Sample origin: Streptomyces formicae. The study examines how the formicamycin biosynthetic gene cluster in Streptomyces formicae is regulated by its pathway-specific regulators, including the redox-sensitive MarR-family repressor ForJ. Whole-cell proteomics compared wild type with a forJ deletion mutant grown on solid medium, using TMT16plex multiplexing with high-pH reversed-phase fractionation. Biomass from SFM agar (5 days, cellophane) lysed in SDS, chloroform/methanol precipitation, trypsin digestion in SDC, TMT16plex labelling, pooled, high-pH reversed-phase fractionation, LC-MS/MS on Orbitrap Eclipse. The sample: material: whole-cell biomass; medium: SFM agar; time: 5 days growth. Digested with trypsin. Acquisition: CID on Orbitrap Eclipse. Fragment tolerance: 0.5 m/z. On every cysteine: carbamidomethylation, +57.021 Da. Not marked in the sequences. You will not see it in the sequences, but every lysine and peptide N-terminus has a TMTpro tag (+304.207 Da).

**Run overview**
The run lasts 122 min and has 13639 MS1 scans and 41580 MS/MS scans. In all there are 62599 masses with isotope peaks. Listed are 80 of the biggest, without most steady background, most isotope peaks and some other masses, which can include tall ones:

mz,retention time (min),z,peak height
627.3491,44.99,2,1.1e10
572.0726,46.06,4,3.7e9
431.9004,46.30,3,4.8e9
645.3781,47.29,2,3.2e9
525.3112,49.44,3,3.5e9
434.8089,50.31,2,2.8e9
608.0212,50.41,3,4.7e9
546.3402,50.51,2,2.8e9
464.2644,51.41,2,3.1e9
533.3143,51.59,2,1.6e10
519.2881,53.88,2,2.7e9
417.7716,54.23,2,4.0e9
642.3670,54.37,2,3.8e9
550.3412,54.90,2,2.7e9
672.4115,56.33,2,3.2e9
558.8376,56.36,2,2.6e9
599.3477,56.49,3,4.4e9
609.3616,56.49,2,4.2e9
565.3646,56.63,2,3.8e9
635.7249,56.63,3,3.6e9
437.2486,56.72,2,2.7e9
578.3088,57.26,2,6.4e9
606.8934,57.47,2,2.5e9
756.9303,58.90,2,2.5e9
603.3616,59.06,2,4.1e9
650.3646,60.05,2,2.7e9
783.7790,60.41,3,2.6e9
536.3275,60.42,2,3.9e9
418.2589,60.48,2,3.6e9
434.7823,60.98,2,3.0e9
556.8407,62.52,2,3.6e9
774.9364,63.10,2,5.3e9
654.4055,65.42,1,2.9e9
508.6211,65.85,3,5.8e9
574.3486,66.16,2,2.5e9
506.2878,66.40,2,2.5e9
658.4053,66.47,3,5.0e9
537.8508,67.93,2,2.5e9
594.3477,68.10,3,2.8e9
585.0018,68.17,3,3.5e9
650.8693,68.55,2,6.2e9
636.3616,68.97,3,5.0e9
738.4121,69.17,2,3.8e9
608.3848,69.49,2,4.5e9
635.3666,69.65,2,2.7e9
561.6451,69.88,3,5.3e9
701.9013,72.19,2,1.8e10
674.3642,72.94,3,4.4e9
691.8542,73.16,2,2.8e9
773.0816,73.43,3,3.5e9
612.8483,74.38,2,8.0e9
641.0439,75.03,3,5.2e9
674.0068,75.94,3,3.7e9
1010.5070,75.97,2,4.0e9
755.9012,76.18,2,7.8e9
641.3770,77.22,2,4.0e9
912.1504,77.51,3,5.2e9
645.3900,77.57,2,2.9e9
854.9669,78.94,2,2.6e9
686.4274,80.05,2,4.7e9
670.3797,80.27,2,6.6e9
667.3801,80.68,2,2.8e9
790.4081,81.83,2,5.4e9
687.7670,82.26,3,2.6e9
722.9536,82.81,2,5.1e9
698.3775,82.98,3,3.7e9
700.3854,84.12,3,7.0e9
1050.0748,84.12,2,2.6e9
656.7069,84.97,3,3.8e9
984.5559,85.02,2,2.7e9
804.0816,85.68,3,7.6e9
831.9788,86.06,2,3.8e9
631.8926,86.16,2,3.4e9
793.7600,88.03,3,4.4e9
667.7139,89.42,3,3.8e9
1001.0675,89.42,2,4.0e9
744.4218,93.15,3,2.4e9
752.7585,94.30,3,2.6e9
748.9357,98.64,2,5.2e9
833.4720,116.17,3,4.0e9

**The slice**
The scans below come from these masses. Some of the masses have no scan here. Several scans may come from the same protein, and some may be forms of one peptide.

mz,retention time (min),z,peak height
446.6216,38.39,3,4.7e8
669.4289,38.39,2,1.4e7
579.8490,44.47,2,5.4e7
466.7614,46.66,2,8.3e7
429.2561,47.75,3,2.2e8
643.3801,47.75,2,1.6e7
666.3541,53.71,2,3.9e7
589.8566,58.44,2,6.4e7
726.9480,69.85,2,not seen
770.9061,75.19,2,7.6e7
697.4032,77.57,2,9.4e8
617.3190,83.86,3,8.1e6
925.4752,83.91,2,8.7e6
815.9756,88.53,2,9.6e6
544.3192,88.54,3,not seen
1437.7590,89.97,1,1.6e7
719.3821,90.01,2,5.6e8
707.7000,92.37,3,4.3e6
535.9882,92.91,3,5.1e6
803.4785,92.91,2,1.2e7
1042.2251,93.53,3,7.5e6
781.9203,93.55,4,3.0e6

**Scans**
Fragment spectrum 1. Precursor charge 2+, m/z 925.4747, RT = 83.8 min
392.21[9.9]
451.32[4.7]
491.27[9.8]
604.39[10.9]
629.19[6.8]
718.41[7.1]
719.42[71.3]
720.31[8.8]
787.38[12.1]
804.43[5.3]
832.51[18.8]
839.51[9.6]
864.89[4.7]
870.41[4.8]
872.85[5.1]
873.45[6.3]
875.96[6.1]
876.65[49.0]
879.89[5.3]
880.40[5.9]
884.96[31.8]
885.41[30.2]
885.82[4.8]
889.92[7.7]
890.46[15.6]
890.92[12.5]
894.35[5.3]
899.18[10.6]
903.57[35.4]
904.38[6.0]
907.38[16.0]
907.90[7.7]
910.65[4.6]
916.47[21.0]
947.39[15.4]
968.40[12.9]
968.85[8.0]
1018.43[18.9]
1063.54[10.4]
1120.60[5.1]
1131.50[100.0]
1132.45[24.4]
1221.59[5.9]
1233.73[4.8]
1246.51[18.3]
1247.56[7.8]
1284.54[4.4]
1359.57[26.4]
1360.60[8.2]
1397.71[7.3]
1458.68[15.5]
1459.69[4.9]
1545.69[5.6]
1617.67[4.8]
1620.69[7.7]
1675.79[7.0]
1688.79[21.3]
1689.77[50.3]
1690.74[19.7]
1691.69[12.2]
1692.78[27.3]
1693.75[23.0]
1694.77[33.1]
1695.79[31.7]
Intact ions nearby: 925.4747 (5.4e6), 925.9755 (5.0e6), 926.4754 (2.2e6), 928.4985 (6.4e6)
Peak identities: 392.21 b(1) | 491.27 b(2) | 604.39 b(3) | 629.19 y(5) | 719.42 b(4) | 720.31 b(4) iso1 | 787.38 y(7) | 804.43 a(5) | 832.51 b(5) | 885.41 b(6)-H2O | 903.57 b(6) | 904.38 b(6) iso1 | 916.47 prec-H2O(2+) | 947.39 y(8) | 1018.43 y(9) | 1063.54 b(7) | 1120.60 b(8) | 1131.50 y(10) | 1132.45 y(10) iso1 | 1221.59 b(9) | 1246.51 y(11) | 1247.56 y(11) iso1 | 1359.57 y(12) | 1360.60 y(12) iso1 | 1397.71 a(11) | 1458.68 y(13) | 1459.69 y(13) iso1 | 1675.79 b(13)
Putative IDs:
- SVLDLACGTGFYSR, probability 99%

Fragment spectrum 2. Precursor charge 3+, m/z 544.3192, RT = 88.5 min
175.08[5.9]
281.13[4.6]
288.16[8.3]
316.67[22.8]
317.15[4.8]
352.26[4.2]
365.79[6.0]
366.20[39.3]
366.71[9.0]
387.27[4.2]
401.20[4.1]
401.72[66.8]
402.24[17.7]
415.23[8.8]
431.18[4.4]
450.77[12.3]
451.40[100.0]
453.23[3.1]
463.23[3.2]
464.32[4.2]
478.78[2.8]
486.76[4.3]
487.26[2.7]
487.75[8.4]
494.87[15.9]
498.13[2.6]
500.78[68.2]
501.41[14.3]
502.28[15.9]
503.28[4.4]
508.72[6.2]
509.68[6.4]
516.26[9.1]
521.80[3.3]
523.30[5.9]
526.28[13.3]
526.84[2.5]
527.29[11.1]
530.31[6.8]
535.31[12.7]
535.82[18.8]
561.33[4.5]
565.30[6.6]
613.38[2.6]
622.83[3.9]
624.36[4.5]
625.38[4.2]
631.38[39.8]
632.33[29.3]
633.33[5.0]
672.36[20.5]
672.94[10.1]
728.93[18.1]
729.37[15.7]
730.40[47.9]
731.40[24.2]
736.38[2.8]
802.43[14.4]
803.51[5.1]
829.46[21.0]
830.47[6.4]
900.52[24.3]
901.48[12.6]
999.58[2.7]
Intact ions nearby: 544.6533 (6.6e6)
Peak identities: 175.08 y(1) | 288.16 y(2) | 316.67 b(3)(2+) or y(5)(2+) | 366.20 y(6)(2+) | 387.27 y(3) | 401.72 b(5)(2+) | 415.23 y(7)(2+) | 450.77 y(8)(2+) | 451.40 b(6)(2+) | 500.78 b(7)(2+) or y(9)(2+) | 502.28 y(4) | 503.28 y(4) iso1 | 526.84 y(10)-H2O(2+) | 535.82 y(10)(2+) | 561.33 b(2) | 565.30 b(8)(2+) | 613.38 y(5)-H2O | 622.83 b(9)(2+) | 631.38 y(5) | 672.36 b(10)(2+) | 728.93 b(11)(2+) | 730.40 y(6) | 802.43 b(5) | 803.51 b(5) iso1 | 829.46 y(7) | 830.47 y(7) iso1 | 900.52 y(8) | 999.58 y(9)
Putative IDs:
- QQAVAVVEDVLR, probability 99%

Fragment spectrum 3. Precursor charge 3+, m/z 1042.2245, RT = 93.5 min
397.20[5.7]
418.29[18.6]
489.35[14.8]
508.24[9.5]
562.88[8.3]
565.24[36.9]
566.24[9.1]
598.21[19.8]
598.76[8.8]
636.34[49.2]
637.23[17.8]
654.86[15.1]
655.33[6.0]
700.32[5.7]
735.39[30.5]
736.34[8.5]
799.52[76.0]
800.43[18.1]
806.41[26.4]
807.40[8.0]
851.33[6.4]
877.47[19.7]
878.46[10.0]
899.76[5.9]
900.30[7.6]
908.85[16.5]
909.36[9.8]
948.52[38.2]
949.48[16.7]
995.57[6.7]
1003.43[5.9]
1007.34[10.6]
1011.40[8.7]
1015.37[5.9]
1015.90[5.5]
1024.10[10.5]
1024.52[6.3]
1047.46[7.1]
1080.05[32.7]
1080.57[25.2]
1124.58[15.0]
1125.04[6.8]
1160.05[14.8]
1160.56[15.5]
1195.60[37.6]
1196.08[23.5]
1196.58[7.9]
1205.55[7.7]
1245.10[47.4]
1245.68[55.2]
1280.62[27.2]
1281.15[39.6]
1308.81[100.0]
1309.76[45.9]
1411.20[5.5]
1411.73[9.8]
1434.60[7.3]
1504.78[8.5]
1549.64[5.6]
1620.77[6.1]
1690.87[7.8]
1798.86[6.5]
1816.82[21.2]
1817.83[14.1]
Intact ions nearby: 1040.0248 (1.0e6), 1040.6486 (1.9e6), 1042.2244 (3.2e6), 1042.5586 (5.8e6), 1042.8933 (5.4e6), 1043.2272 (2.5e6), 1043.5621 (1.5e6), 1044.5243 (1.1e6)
Peak identities: 418.29 b(1) | 489.35 b(2) | 508.24 y(4) | 562.88 b(8)(2+) | 565.24 y(5) | 566.24 y(5) iso1 | 636.34 y(6) | 637.23 y(6) iso1 | 654.86 b(10)(2+) | 700.32 b(4) | 735.39 y(7) | 736.34 y(7) iso1 | 799.52 b(5) | 800.43 b(5) iso1 | 806.41 y(8) | 807.40 y(8) iso1 | 851.33 y(19)-H2O(2+) | 877.47 y(9) | 878.46 y(9) iso1 | 908.85 y(20)(2+) | 948.52 y(10) | 949.48 y(10) iso1 | 995.57 b(7) | 1047.46 y(11) | 1080.05 b(20)-H2O(2+) | 1124.58 b(8) or b(21)(2+) | 1160.56 b(22)(2+) | 1196.08 b(23)(2+) | 1205.55 y(13) | 1245.68 b(24)(2+) | 1281.15 b(25)(2+) | 1308.81 b(10) | 1309.76 b(10) iso1 | 1411.73 b(28)(2+) | 1434.60 y(16) | 1504.78 b(12) | 1549.64 y(17) | 1620.77 y(18) | 1690.87 b(14) | 1798.86 y(20)-H2O | 1816.82 y(20) | 1817.83 y(20) iso1
Putative IDs:
- IAPNVPVEALPVADGGDGTVAAAVAGGFER, probability 99%

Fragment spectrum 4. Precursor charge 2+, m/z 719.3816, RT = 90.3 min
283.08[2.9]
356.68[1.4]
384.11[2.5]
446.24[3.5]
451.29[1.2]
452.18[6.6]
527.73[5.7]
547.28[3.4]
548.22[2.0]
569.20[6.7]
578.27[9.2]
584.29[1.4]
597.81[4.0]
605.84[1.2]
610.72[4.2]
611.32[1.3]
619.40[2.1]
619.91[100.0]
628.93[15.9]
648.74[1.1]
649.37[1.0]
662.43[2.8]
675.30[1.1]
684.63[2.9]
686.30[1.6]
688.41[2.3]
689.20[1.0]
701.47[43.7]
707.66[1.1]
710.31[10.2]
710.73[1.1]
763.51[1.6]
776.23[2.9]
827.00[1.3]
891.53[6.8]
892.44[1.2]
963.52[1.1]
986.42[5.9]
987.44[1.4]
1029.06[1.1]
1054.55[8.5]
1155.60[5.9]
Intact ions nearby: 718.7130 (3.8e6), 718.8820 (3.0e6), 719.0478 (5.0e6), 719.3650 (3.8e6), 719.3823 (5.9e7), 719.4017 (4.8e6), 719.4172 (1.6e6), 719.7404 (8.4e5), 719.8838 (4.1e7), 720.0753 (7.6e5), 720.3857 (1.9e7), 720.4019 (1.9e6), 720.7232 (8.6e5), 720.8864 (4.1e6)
Peak identities: 283.08 y(2) | 384.11 y(3) | 452.18 b(1) | 547.28 y(4) | 662.43 b(3) | 710.31 prec-H2O(2+) | 776.23 y(7) | 891.53 b(6) | 892.44 b(6) iso1 | 986.42 y(9) | 987.44 y(9) iso1 | 1054.55 b(7) | 1155.60 b(8)
Putative IDs:
- FPLTGAYTTY, probability 99%

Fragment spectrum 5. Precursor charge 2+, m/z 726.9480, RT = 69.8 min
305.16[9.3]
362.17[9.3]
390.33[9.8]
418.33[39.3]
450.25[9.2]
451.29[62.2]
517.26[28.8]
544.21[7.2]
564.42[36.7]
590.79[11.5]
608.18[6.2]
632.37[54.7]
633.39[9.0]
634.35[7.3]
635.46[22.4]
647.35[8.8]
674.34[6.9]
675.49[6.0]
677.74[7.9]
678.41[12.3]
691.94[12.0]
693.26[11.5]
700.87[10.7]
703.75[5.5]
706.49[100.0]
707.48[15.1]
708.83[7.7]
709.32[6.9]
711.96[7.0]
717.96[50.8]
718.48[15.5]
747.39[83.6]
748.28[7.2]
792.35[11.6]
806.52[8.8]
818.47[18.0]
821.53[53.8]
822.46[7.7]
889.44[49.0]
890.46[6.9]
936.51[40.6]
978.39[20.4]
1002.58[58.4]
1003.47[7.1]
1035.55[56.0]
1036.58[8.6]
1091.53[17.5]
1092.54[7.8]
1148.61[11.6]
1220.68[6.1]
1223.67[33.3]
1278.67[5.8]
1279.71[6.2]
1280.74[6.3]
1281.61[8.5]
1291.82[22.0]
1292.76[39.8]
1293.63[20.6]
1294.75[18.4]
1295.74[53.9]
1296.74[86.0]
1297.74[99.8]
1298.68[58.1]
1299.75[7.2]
Peak identities: 390.33 a(1) | 418.33 b(1) | 451.29 y(1) | 517.26 b(2) | 564.42 y(2) | 632.37 b(3) | 633.39 b(3) iso1 | 635.46 y(3) | 706.49 y(4) | 707.48 y(4) iso1 | 717.96 prec-H2O(2+) | 747.39 b(4) | 748.28 b(4) iso1 | 818.47 b(5) | 821.53 y(5) | 822.46 y(5) iso1 | 889.44 b(6) | 890.46 b(6) iso1 | 936.51 y(6) | 1002.58 b(7) | 1003.47 b(7) iso1 | 1035.55 y(7) | 1036.58 y(7) iso1
Putative IDs:
- LVDDAALK, probability 99%

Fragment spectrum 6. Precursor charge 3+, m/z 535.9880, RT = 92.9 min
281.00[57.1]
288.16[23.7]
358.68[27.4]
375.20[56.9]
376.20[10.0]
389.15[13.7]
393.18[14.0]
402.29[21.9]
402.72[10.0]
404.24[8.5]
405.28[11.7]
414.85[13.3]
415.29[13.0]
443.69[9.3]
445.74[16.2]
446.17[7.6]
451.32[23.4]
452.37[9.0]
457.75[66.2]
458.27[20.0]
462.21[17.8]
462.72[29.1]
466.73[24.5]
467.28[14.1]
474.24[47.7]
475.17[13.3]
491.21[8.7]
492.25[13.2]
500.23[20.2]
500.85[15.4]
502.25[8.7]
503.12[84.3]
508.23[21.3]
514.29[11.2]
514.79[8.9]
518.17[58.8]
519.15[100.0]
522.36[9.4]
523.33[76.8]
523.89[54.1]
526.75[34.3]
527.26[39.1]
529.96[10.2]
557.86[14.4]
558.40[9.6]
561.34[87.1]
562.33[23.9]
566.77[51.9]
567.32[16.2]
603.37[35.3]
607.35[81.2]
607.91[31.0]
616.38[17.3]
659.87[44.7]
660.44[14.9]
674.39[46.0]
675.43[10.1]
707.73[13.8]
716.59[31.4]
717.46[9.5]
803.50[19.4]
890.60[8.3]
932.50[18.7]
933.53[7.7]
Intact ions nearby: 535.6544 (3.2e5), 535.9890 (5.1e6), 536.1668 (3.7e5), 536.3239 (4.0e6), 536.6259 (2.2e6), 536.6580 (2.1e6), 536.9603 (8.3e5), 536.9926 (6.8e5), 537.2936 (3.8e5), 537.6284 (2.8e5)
Peak identities: 288.16 y(2) | 375.20 y(3) | 376.20 y(3) iso1 | 393.18 b(6)-H2O(2+) or y(7)-H2O(2+) | 402.29 y(7)(2+) or b(6)(2+) | 445.74 y(8)(2+) | 457.75 b(7)-H2O(2+) | 466.73 b(7)(2+) | 474.24 y(4) | 475.17 y(4) iso1 | 502.25 y(9)(2+) | 514.29 b(3)-H2O or b(8)-H2O(2+) | 523.33 b(8)(2+) | 561.34 y(5) | 562.33 y(5) iso1 | 567.32 b(9)(2+) | 603.37 b(4) | 607.35 b(10)-H2O(2+) | 616.38 b(10)(2+) | 659.87 b(11)(2+) | 674.39 y(6) | 675.43 y(6) iso1 | 716.59 b(12)(2+) | 803.50 b(6) or y(7) | 890.60 y(8) | 932.50 b(7) | 933.53 b(7) iso1
Putative IDs:
- LGGALSELSVSLR, probability 99%

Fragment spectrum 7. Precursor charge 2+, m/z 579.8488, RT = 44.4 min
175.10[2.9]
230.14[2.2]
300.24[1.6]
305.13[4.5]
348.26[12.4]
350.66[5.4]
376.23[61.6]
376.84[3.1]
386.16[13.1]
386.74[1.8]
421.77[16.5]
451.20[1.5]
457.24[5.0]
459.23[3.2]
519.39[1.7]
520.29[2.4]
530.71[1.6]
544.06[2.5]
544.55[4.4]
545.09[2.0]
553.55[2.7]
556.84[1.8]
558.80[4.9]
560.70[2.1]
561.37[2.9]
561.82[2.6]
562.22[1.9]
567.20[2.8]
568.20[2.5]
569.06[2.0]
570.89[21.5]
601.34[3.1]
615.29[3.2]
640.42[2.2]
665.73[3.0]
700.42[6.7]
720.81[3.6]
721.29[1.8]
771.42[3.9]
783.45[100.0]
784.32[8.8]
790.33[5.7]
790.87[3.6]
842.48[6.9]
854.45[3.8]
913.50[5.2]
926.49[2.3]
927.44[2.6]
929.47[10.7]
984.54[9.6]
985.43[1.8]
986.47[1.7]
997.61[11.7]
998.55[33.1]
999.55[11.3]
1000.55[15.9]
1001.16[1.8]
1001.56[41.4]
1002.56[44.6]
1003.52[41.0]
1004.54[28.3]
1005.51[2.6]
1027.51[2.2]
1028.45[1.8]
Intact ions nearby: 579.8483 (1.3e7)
Peak identities: 175.10 y(1) | 230.14 y(5)(2+) | 348.26 a(1) | 376.23 b(1) | 459.23 y(5) | 570.89 prec-H2O(2+) | 601.34 b(4) | 615.29 y(7) | 700.42 b(5) | 771.42 b(6) | 783.45 y(9) | 784.32 y(9) iso1 | 842.48 b(7) | 913.50 b(8) | 984.54 b(9) | 985.43 b(9) iso1
Putative IDs:
- APAGVAAAAR, probability 99%

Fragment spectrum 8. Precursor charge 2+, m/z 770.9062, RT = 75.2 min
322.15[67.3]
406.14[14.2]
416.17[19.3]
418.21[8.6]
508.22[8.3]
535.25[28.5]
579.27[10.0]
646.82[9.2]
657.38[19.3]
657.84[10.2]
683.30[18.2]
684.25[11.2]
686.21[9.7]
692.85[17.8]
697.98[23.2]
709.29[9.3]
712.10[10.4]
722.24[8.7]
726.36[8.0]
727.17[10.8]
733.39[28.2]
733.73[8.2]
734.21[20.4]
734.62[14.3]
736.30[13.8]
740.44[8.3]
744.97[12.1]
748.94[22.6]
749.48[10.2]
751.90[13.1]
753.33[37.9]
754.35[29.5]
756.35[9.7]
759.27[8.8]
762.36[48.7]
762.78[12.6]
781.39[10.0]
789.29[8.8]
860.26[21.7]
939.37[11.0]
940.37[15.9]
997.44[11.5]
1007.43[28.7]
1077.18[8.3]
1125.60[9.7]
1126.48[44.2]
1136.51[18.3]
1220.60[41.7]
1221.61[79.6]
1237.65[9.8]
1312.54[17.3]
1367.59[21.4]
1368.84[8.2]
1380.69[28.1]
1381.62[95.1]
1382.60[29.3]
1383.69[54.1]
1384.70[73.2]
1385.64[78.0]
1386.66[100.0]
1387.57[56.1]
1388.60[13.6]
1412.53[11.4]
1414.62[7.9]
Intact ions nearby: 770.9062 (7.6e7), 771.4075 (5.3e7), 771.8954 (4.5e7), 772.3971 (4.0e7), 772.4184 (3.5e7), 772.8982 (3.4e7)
Peak identities: 406.14 b(1) | 416.17 y(3) | 535.25 b(2) | 753.33 b(4) | 939.37 b(5) | 1125.60 b(7)
Putative IDs:
- TEFAWGEQLR, probability 40%
- another sequence or form, probability 60%

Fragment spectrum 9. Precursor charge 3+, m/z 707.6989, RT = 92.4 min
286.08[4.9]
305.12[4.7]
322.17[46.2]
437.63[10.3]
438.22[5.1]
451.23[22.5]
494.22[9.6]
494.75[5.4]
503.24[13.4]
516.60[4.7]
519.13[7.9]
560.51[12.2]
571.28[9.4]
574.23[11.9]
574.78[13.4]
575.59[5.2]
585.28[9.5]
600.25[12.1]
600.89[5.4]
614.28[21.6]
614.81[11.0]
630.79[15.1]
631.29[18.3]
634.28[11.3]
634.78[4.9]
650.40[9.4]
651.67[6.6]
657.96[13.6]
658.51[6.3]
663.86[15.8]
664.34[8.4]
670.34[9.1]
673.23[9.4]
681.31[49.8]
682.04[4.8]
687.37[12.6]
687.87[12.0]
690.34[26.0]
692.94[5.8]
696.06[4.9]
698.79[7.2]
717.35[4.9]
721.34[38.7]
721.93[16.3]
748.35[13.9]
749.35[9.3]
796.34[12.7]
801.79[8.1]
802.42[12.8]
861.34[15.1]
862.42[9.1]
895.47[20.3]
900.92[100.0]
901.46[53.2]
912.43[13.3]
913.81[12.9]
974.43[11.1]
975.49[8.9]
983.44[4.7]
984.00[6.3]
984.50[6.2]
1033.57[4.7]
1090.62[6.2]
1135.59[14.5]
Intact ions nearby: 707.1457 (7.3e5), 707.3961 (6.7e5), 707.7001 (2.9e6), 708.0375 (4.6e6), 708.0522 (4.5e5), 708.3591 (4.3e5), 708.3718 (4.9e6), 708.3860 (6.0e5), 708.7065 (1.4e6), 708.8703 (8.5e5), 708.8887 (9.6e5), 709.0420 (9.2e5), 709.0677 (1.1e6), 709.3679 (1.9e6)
Peak identities: 286.08 b(2)(2+) | 494.22 b(6)(2+) | 519.13 y(4) | 571.28 b(2) | 574.78 b(7)(2+) | 631.29 b(8)(2+) | 634.28 y(5) | 670.34 b(3) | 687.37 b(9)(2+) | 717.35 y(12)-H2O(2+) | 748.35 y(6) | 801.79 b(11)(2+) | 861.34 y(7) | 862.42 y(7) iso1 | 974.43 y(8) | 975.49 y(8) iso1
Putative IDs:
- EHVFGLCLLNDWSAR, probability 90%

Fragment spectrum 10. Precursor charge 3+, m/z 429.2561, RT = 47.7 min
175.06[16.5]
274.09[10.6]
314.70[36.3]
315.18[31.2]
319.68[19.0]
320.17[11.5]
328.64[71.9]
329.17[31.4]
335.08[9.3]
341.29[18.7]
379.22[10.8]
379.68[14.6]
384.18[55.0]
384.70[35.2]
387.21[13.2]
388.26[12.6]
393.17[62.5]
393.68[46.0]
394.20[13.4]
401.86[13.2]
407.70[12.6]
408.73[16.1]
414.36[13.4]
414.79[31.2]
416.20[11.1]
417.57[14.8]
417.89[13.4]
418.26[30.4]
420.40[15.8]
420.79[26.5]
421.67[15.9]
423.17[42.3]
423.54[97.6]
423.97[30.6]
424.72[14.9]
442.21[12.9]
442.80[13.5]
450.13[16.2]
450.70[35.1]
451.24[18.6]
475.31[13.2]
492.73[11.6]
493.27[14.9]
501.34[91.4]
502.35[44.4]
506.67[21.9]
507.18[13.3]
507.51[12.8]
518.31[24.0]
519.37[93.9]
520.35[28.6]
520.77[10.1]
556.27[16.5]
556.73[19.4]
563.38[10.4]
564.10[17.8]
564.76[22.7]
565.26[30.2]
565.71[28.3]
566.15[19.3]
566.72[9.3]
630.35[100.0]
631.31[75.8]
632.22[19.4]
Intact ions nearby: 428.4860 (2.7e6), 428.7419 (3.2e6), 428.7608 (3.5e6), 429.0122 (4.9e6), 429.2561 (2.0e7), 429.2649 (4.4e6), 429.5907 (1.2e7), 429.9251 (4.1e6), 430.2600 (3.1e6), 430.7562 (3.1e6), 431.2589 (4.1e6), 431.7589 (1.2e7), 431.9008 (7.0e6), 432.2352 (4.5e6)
Peak identities: 175.06 y(1) | 274.09 y(2) | 384.18 y(6)(2+) | 387.21 y(3) | 393.17 b(4)(2+) | 418.26 b(1) | 423.54 prec-H2O(3+) | 450.70 b(5)(2+) | 501.34 y(4) | 519.37 b(2) | 520.35 b(2) iso1 | 556.27 b(7)(2+) | 630.35 y(5)
Putative IDs:
- LTHENIVR, probability 99%

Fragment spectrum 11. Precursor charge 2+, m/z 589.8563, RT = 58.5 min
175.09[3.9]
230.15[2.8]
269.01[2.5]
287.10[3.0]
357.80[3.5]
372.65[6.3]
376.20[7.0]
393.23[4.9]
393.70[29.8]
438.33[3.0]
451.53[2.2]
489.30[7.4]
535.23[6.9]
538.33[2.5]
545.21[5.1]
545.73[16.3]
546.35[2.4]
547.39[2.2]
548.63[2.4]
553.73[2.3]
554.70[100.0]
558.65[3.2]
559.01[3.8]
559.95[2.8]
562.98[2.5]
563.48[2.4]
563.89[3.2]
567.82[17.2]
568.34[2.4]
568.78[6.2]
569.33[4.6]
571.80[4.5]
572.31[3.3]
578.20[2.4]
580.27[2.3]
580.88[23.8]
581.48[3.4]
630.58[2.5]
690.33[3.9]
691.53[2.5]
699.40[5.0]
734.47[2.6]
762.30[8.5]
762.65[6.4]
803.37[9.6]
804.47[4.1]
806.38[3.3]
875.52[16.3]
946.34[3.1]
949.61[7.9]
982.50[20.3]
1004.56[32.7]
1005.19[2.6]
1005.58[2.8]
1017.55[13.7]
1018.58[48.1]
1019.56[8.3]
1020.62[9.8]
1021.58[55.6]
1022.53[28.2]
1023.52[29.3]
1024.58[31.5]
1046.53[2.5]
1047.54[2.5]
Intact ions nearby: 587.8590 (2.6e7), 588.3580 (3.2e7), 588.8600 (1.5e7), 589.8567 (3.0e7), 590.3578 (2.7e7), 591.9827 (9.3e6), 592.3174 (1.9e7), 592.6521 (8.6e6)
Peak identities: 175.09 y(1) | 287.10 y(2)-NH3 | 376.20 b(1) | 393.70 y(7)-H2O(2+) or y(7)-NH3(2+) | 489.30 b(2) | 580.88 prec-H2O(2+) | 690.33 y(6) | 734.47 a(5) | 762.30 b(5) | 803.37 y(7) | 804.47 y(7) iso1 | 875.52 b(6) | 1004.56 b(7)
Putative IDs:
- ALTTAIER, probability 98%

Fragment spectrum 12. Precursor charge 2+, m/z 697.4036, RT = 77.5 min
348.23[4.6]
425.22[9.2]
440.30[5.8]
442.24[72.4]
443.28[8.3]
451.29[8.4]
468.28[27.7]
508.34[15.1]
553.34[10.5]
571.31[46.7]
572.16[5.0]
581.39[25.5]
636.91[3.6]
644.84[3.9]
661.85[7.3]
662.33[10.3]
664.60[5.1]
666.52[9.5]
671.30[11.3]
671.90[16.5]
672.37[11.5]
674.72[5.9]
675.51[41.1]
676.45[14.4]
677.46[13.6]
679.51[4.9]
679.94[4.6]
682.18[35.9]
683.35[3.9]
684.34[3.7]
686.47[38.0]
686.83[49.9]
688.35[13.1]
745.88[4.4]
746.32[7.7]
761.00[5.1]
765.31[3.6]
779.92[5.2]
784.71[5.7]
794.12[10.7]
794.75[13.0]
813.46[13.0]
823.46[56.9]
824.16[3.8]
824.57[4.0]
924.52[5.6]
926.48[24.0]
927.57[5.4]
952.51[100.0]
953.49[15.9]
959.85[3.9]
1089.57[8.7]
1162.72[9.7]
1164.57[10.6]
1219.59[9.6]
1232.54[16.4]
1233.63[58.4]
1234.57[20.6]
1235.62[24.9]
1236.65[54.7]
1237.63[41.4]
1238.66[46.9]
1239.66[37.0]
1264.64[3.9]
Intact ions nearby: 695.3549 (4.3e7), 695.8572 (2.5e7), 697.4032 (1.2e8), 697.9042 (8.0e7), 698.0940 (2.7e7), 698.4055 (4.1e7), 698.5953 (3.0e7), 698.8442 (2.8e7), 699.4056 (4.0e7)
Peak identities: 425.22 y(4)-NH3 | 440.30 a(1) | 442.24 y(4) | 443.28 y(4) iso1 | 468.28 b(1) | 553.34 a(2) | 571.31 y(5) | 572.16 y(5) iso1 | 581.39 b(2) | 666.52 a(3) | 688.35 prec-H2O(2+) | 813.46 y(7) | 823.46 b(4) | 924.52 a(5) | 926.48 y(8) | 927.57 y(8) iso1 | 952.51 b(5) | 953.49 b(5) iso1 | 1162.72 b(7) | 1219.59 b(8)
Putative IDs:
- YLLEEPLGR, probability 98%

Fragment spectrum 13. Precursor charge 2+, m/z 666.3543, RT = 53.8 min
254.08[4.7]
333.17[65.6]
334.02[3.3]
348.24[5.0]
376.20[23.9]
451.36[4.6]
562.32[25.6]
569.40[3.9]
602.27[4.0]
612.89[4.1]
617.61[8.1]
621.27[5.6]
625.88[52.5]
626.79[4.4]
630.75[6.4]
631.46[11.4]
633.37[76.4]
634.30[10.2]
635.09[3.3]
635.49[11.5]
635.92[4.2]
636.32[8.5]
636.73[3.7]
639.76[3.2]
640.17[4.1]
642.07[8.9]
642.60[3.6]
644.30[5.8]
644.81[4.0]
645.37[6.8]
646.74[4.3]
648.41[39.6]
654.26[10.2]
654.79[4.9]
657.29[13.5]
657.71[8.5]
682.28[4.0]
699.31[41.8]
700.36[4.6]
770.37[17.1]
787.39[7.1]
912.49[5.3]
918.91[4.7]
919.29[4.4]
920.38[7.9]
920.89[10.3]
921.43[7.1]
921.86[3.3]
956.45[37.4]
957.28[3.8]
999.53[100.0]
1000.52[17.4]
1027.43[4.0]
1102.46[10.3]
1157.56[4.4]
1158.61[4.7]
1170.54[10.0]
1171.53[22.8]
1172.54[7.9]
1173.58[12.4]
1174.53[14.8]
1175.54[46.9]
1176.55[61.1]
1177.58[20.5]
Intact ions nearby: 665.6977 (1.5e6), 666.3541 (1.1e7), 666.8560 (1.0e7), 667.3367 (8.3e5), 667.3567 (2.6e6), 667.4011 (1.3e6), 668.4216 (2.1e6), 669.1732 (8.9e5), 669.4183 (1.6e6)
Peak identities: 333.17 y(3) | 348.24 a(1) | 376.20 b(1) | 562.32 b(2) | 602.27 y(6) | 633.37 b(3) | 634.30 b(3) iso1 | 657.29 prec-H2O(2+) | 682.28 y(7)-NH3 | 699.31 y(7) | 700.36 y(7) iso1 | 770.37 y(8) | 787.39 b(5) | 956.45 y(9) | 957.28 y(9) iso1 | 999.53 b(7) | 1000.52 b(7) iso1 | 1157.56 b(9)
Putative IDs:
- AWAPGPDGTR, probability 99%

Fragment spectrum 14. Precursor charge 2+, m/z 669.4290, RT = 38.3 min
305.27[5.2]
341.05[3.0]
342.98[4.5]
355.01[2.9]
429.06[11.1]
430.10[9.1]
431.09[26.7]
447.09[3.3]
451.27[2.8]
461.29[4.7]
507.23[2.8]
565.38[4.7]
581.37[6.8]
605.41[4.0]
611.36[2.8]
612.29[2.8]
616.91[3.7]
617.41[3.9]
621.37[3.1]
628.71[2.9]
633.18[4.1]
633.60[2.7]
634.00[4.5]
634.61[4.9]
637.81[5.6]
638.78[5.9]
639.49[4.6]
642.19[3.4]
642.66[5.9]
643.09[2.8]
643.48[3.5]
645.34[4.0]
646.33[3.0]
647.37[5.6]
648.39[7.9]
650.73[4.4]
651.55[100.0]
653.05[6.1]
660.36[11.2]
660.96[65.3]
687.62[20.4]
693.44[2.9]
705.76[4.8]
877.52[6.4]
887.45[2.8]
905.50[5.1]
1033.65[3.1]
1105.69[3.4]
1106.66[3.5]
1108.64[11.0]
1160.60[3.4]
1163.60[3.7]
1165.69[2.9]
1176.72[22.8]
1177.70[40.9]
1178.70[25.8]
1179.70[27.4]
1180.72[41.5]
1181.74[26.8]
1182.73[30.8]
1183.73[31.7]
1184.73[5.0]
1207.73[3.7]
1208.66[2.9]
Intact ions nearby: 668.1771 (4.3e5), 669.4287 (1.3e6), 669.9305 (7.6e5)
Peak identities: 451.27 y(1) | 461.29 b(1) | 565.38 y(3) | 617.41 a(3) | 645.34 b(3) | 660.36 prec-H2O(2+) | 693.44 y(4) | 877.52 y(6) | 887.45 b(6)
Putative IDs:
- RAIQGGK, probability 85%
- another sequence or form, probability 15%

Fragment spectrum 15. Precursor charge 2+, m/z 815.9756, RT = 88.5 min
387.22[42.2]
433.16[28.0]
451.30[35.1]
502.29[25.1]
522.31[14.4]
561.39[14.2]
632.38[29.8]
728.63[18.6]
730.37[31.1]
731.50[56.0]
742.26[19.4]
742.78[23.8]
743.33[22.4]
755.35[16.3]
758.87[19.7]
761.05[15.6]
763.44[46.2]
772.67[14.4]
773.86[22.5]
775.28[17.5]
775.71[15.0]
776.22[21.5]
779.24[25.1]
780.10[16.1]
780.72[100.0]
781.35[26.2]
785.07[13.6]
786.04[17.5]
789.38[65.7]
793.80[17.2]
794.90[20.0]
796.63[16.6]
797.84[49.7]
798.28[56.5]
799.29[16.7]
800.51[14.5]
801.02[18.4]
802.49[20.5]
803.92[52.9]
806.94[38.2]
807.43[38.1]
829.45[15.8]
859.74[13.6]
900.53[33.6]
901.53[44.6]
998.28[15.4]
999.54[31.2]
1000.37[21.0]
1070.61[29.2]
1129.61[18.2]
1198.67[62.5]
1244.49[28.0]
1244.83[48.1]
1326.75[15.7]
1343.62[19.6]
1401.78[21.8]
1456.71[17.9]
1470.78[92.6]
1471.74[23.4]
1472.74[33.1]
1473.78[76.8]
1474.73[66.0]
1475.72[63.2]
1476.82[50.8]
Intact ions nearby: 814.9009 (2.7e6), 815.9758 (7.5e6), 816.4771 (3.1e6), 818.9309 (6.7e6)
Same neutral mass as scan 2, at another charge and at about the same time. Shared peaks include scan 2's b(2), b(5), y(3), y(4), y(6), y(7), y(8) and y(9).
Peak identities: 387.22 y(3) | 433.16 b(1) | 502.29 y(4) | 561.39 b(2) | 632.38 b(3) | 730.37 y(6) | 731.50 b(4) | 802.49 b(5) | 806.94 prec-H2O(2+) | 829.45 y(7) | 900.53 y(8) | 901.53 b(6) | 999.54 y(9) | 1000.37 y(9) iso1 | 1070.61 y(10) | 1129.61 b(8) | 1198.67 y(11) | 1326.75 b(10)-NH3 | 1343.62 b(10) | 1456.71 b(11)
Putative IDs:
- QQAVAVVEDVLR, probability 99%

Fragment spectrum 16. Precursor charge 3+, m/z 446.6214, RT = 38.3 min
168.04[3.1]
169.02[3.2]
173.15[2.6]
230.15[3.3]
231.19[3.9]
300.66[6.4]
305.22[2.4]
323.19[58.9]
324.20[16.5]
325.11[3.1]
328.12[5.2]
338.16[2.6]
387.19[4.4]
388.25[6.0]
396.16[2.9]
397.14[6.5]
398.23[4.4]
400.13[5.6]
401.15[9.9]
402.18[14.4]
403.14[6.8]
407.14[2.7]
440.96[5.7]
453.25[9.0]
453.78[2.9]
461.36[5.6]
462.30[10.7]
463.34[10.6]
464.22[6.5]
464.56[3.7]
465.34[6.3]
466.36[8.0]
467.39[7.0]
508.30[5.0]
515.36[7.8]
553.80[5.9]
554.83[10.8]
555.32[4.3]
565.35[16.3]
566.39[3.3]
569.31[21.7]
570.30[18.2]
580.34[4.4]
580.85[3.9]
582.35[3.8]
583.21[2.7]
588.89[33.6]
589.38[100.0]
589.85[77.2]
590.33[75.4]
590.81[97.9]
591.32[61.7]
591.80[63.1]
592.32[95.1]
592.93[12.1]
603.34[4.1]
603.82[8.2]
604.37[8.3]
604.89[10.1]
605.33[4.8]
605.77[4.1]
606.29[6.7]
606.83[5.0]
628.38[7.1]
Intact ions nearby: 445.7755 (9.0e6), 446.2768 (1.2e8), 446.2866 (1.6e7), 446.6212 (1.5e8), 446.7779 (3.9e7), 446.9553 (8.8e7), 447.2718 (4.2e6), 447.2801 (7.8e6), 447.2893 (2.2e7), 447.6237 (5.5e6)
Peak identities: 323.19 b(3)(2+) | 461.36 b(1) | 508.30 y(2) | 565.35 y(3) | 566.39 y(3) iso1
Putative IDs:
- RAIQGGK, probability 80%
- another sequence or form, probability 20%

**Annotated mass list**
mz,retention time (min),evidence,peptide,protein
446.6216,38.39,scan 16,RAIQGGK (uncertain),"Alkaline phosphatase (A0A291QCJ4), if the peptide is right"
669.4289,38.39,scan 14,RAIQGGK,Alkaline phosphatase (A0A291QCJ4)
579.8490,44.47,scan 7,APAGVAAAAR,Glycerate kinase (A0A291QK16)
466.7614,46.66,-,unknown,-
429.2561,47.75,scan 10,LTHENIVR,non-specific serine/threonine protein kinase (A0A291Q948)
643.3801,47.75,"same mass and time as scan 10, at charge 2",LTHENIVR,non-specific serine/threonine protein kinase (A0A291Q948)
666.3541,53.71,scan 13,AWAPGPDGTR,fumarylacetoacetase (A0A291QD69)
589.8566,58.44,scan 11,ALTTAIER,VWFA domain-containing protein (A0A291Q8T5)
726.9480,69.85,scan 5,LVDDAALK,Phosphotransferase system IIB component (A0A291Q8D2)
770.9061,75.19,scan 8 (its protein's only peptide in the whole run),TEFAWGEQLR (only a guess),"Putative transcriptional regulator (A0A291QK90), if the peptide is right (rests on one peptide)"
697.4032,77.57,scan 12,YLLEEPLGR,non-specific serine/threonine protein kinase (A0A291Q948)
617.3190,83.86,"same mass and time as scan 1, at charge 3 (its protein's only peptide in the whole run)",SVLDLACGTGFYSR,Methyltransferase (A0A291Q0T4) (rests on one peptide)
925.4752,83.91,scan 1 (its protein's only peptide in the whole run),SVLDLACGTGFYSR,Methyltransferase (A0A291Q0T4) (rests on one peptide)
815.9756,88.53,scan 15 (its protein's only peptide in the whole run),QQAVAVVEDVLR,"Transcriptional regulator, TetR family (A0A291Q5M4) (rests on one peptide)"
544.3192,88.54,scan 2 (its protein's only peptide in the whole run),QQAVAVVEDVLR,"Transcriptional regulator, TetR family (A0A291Q5M4) (rests on one peptide)"
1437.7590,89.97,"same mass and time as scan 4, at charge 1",FPLTGAYTTY,Alkaline phosphatase (A0A291QCJ4)
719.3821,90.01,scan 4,FPLTGAYTTY,Alkaline phosphatase (A0A291QCJ4)
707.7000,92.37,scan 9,EHVFGLCLLNDWSAR,fumarylacetoacetase (A0A291QD69)
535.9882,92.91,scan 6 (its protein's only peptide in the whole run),LGGALSELSVSLR,Uncharacterized protein (A0A291QG30) (rests on one peptide)
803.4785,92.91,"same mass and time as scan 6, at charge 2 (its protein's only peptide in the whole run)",LGGALSELSVSLR,Uncharacterized protein (A0A291QG30) (rests on one peptide)
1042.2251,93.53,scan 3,IAPNVPVEALPVADGGDGTVAAAVAGGFER,Glycerate kinase (A0A291QK16)
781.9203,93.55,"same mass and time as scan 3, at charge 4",IAPNVPVEALPVADGGDGTVAAAVAGGFER,Glycerate kinase (A0A291QK16)

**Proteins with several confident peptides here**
- Scans 3 and 7: 2 peptides of Glycerate kinase (KY5_6775, A0A291QK16). These scans cover residues 44-73 and 318-327 of its 389 residues.
- Scans 4 and 14: 2 peptides of Alkaline phosphatase (KY5_4199c, A0A291QCJ4). These scans cover residues 44-50 and 86-95 of its 461 residues. Scan 16 may belong here too.
- Scans 9 and 13: 2 peptides of fumarylacetoacetase (KY5_4722c, A0A291QD69). These scans cover residues 236-250 and 406-415 of its 429 residues.
- Scans 10 and 12: 2 peptides of non-specific serine/threonine protein kinase (KY5_3134c, A0A291Q948). These scans cover residues 8-16 and 74-81 of its 552 residues.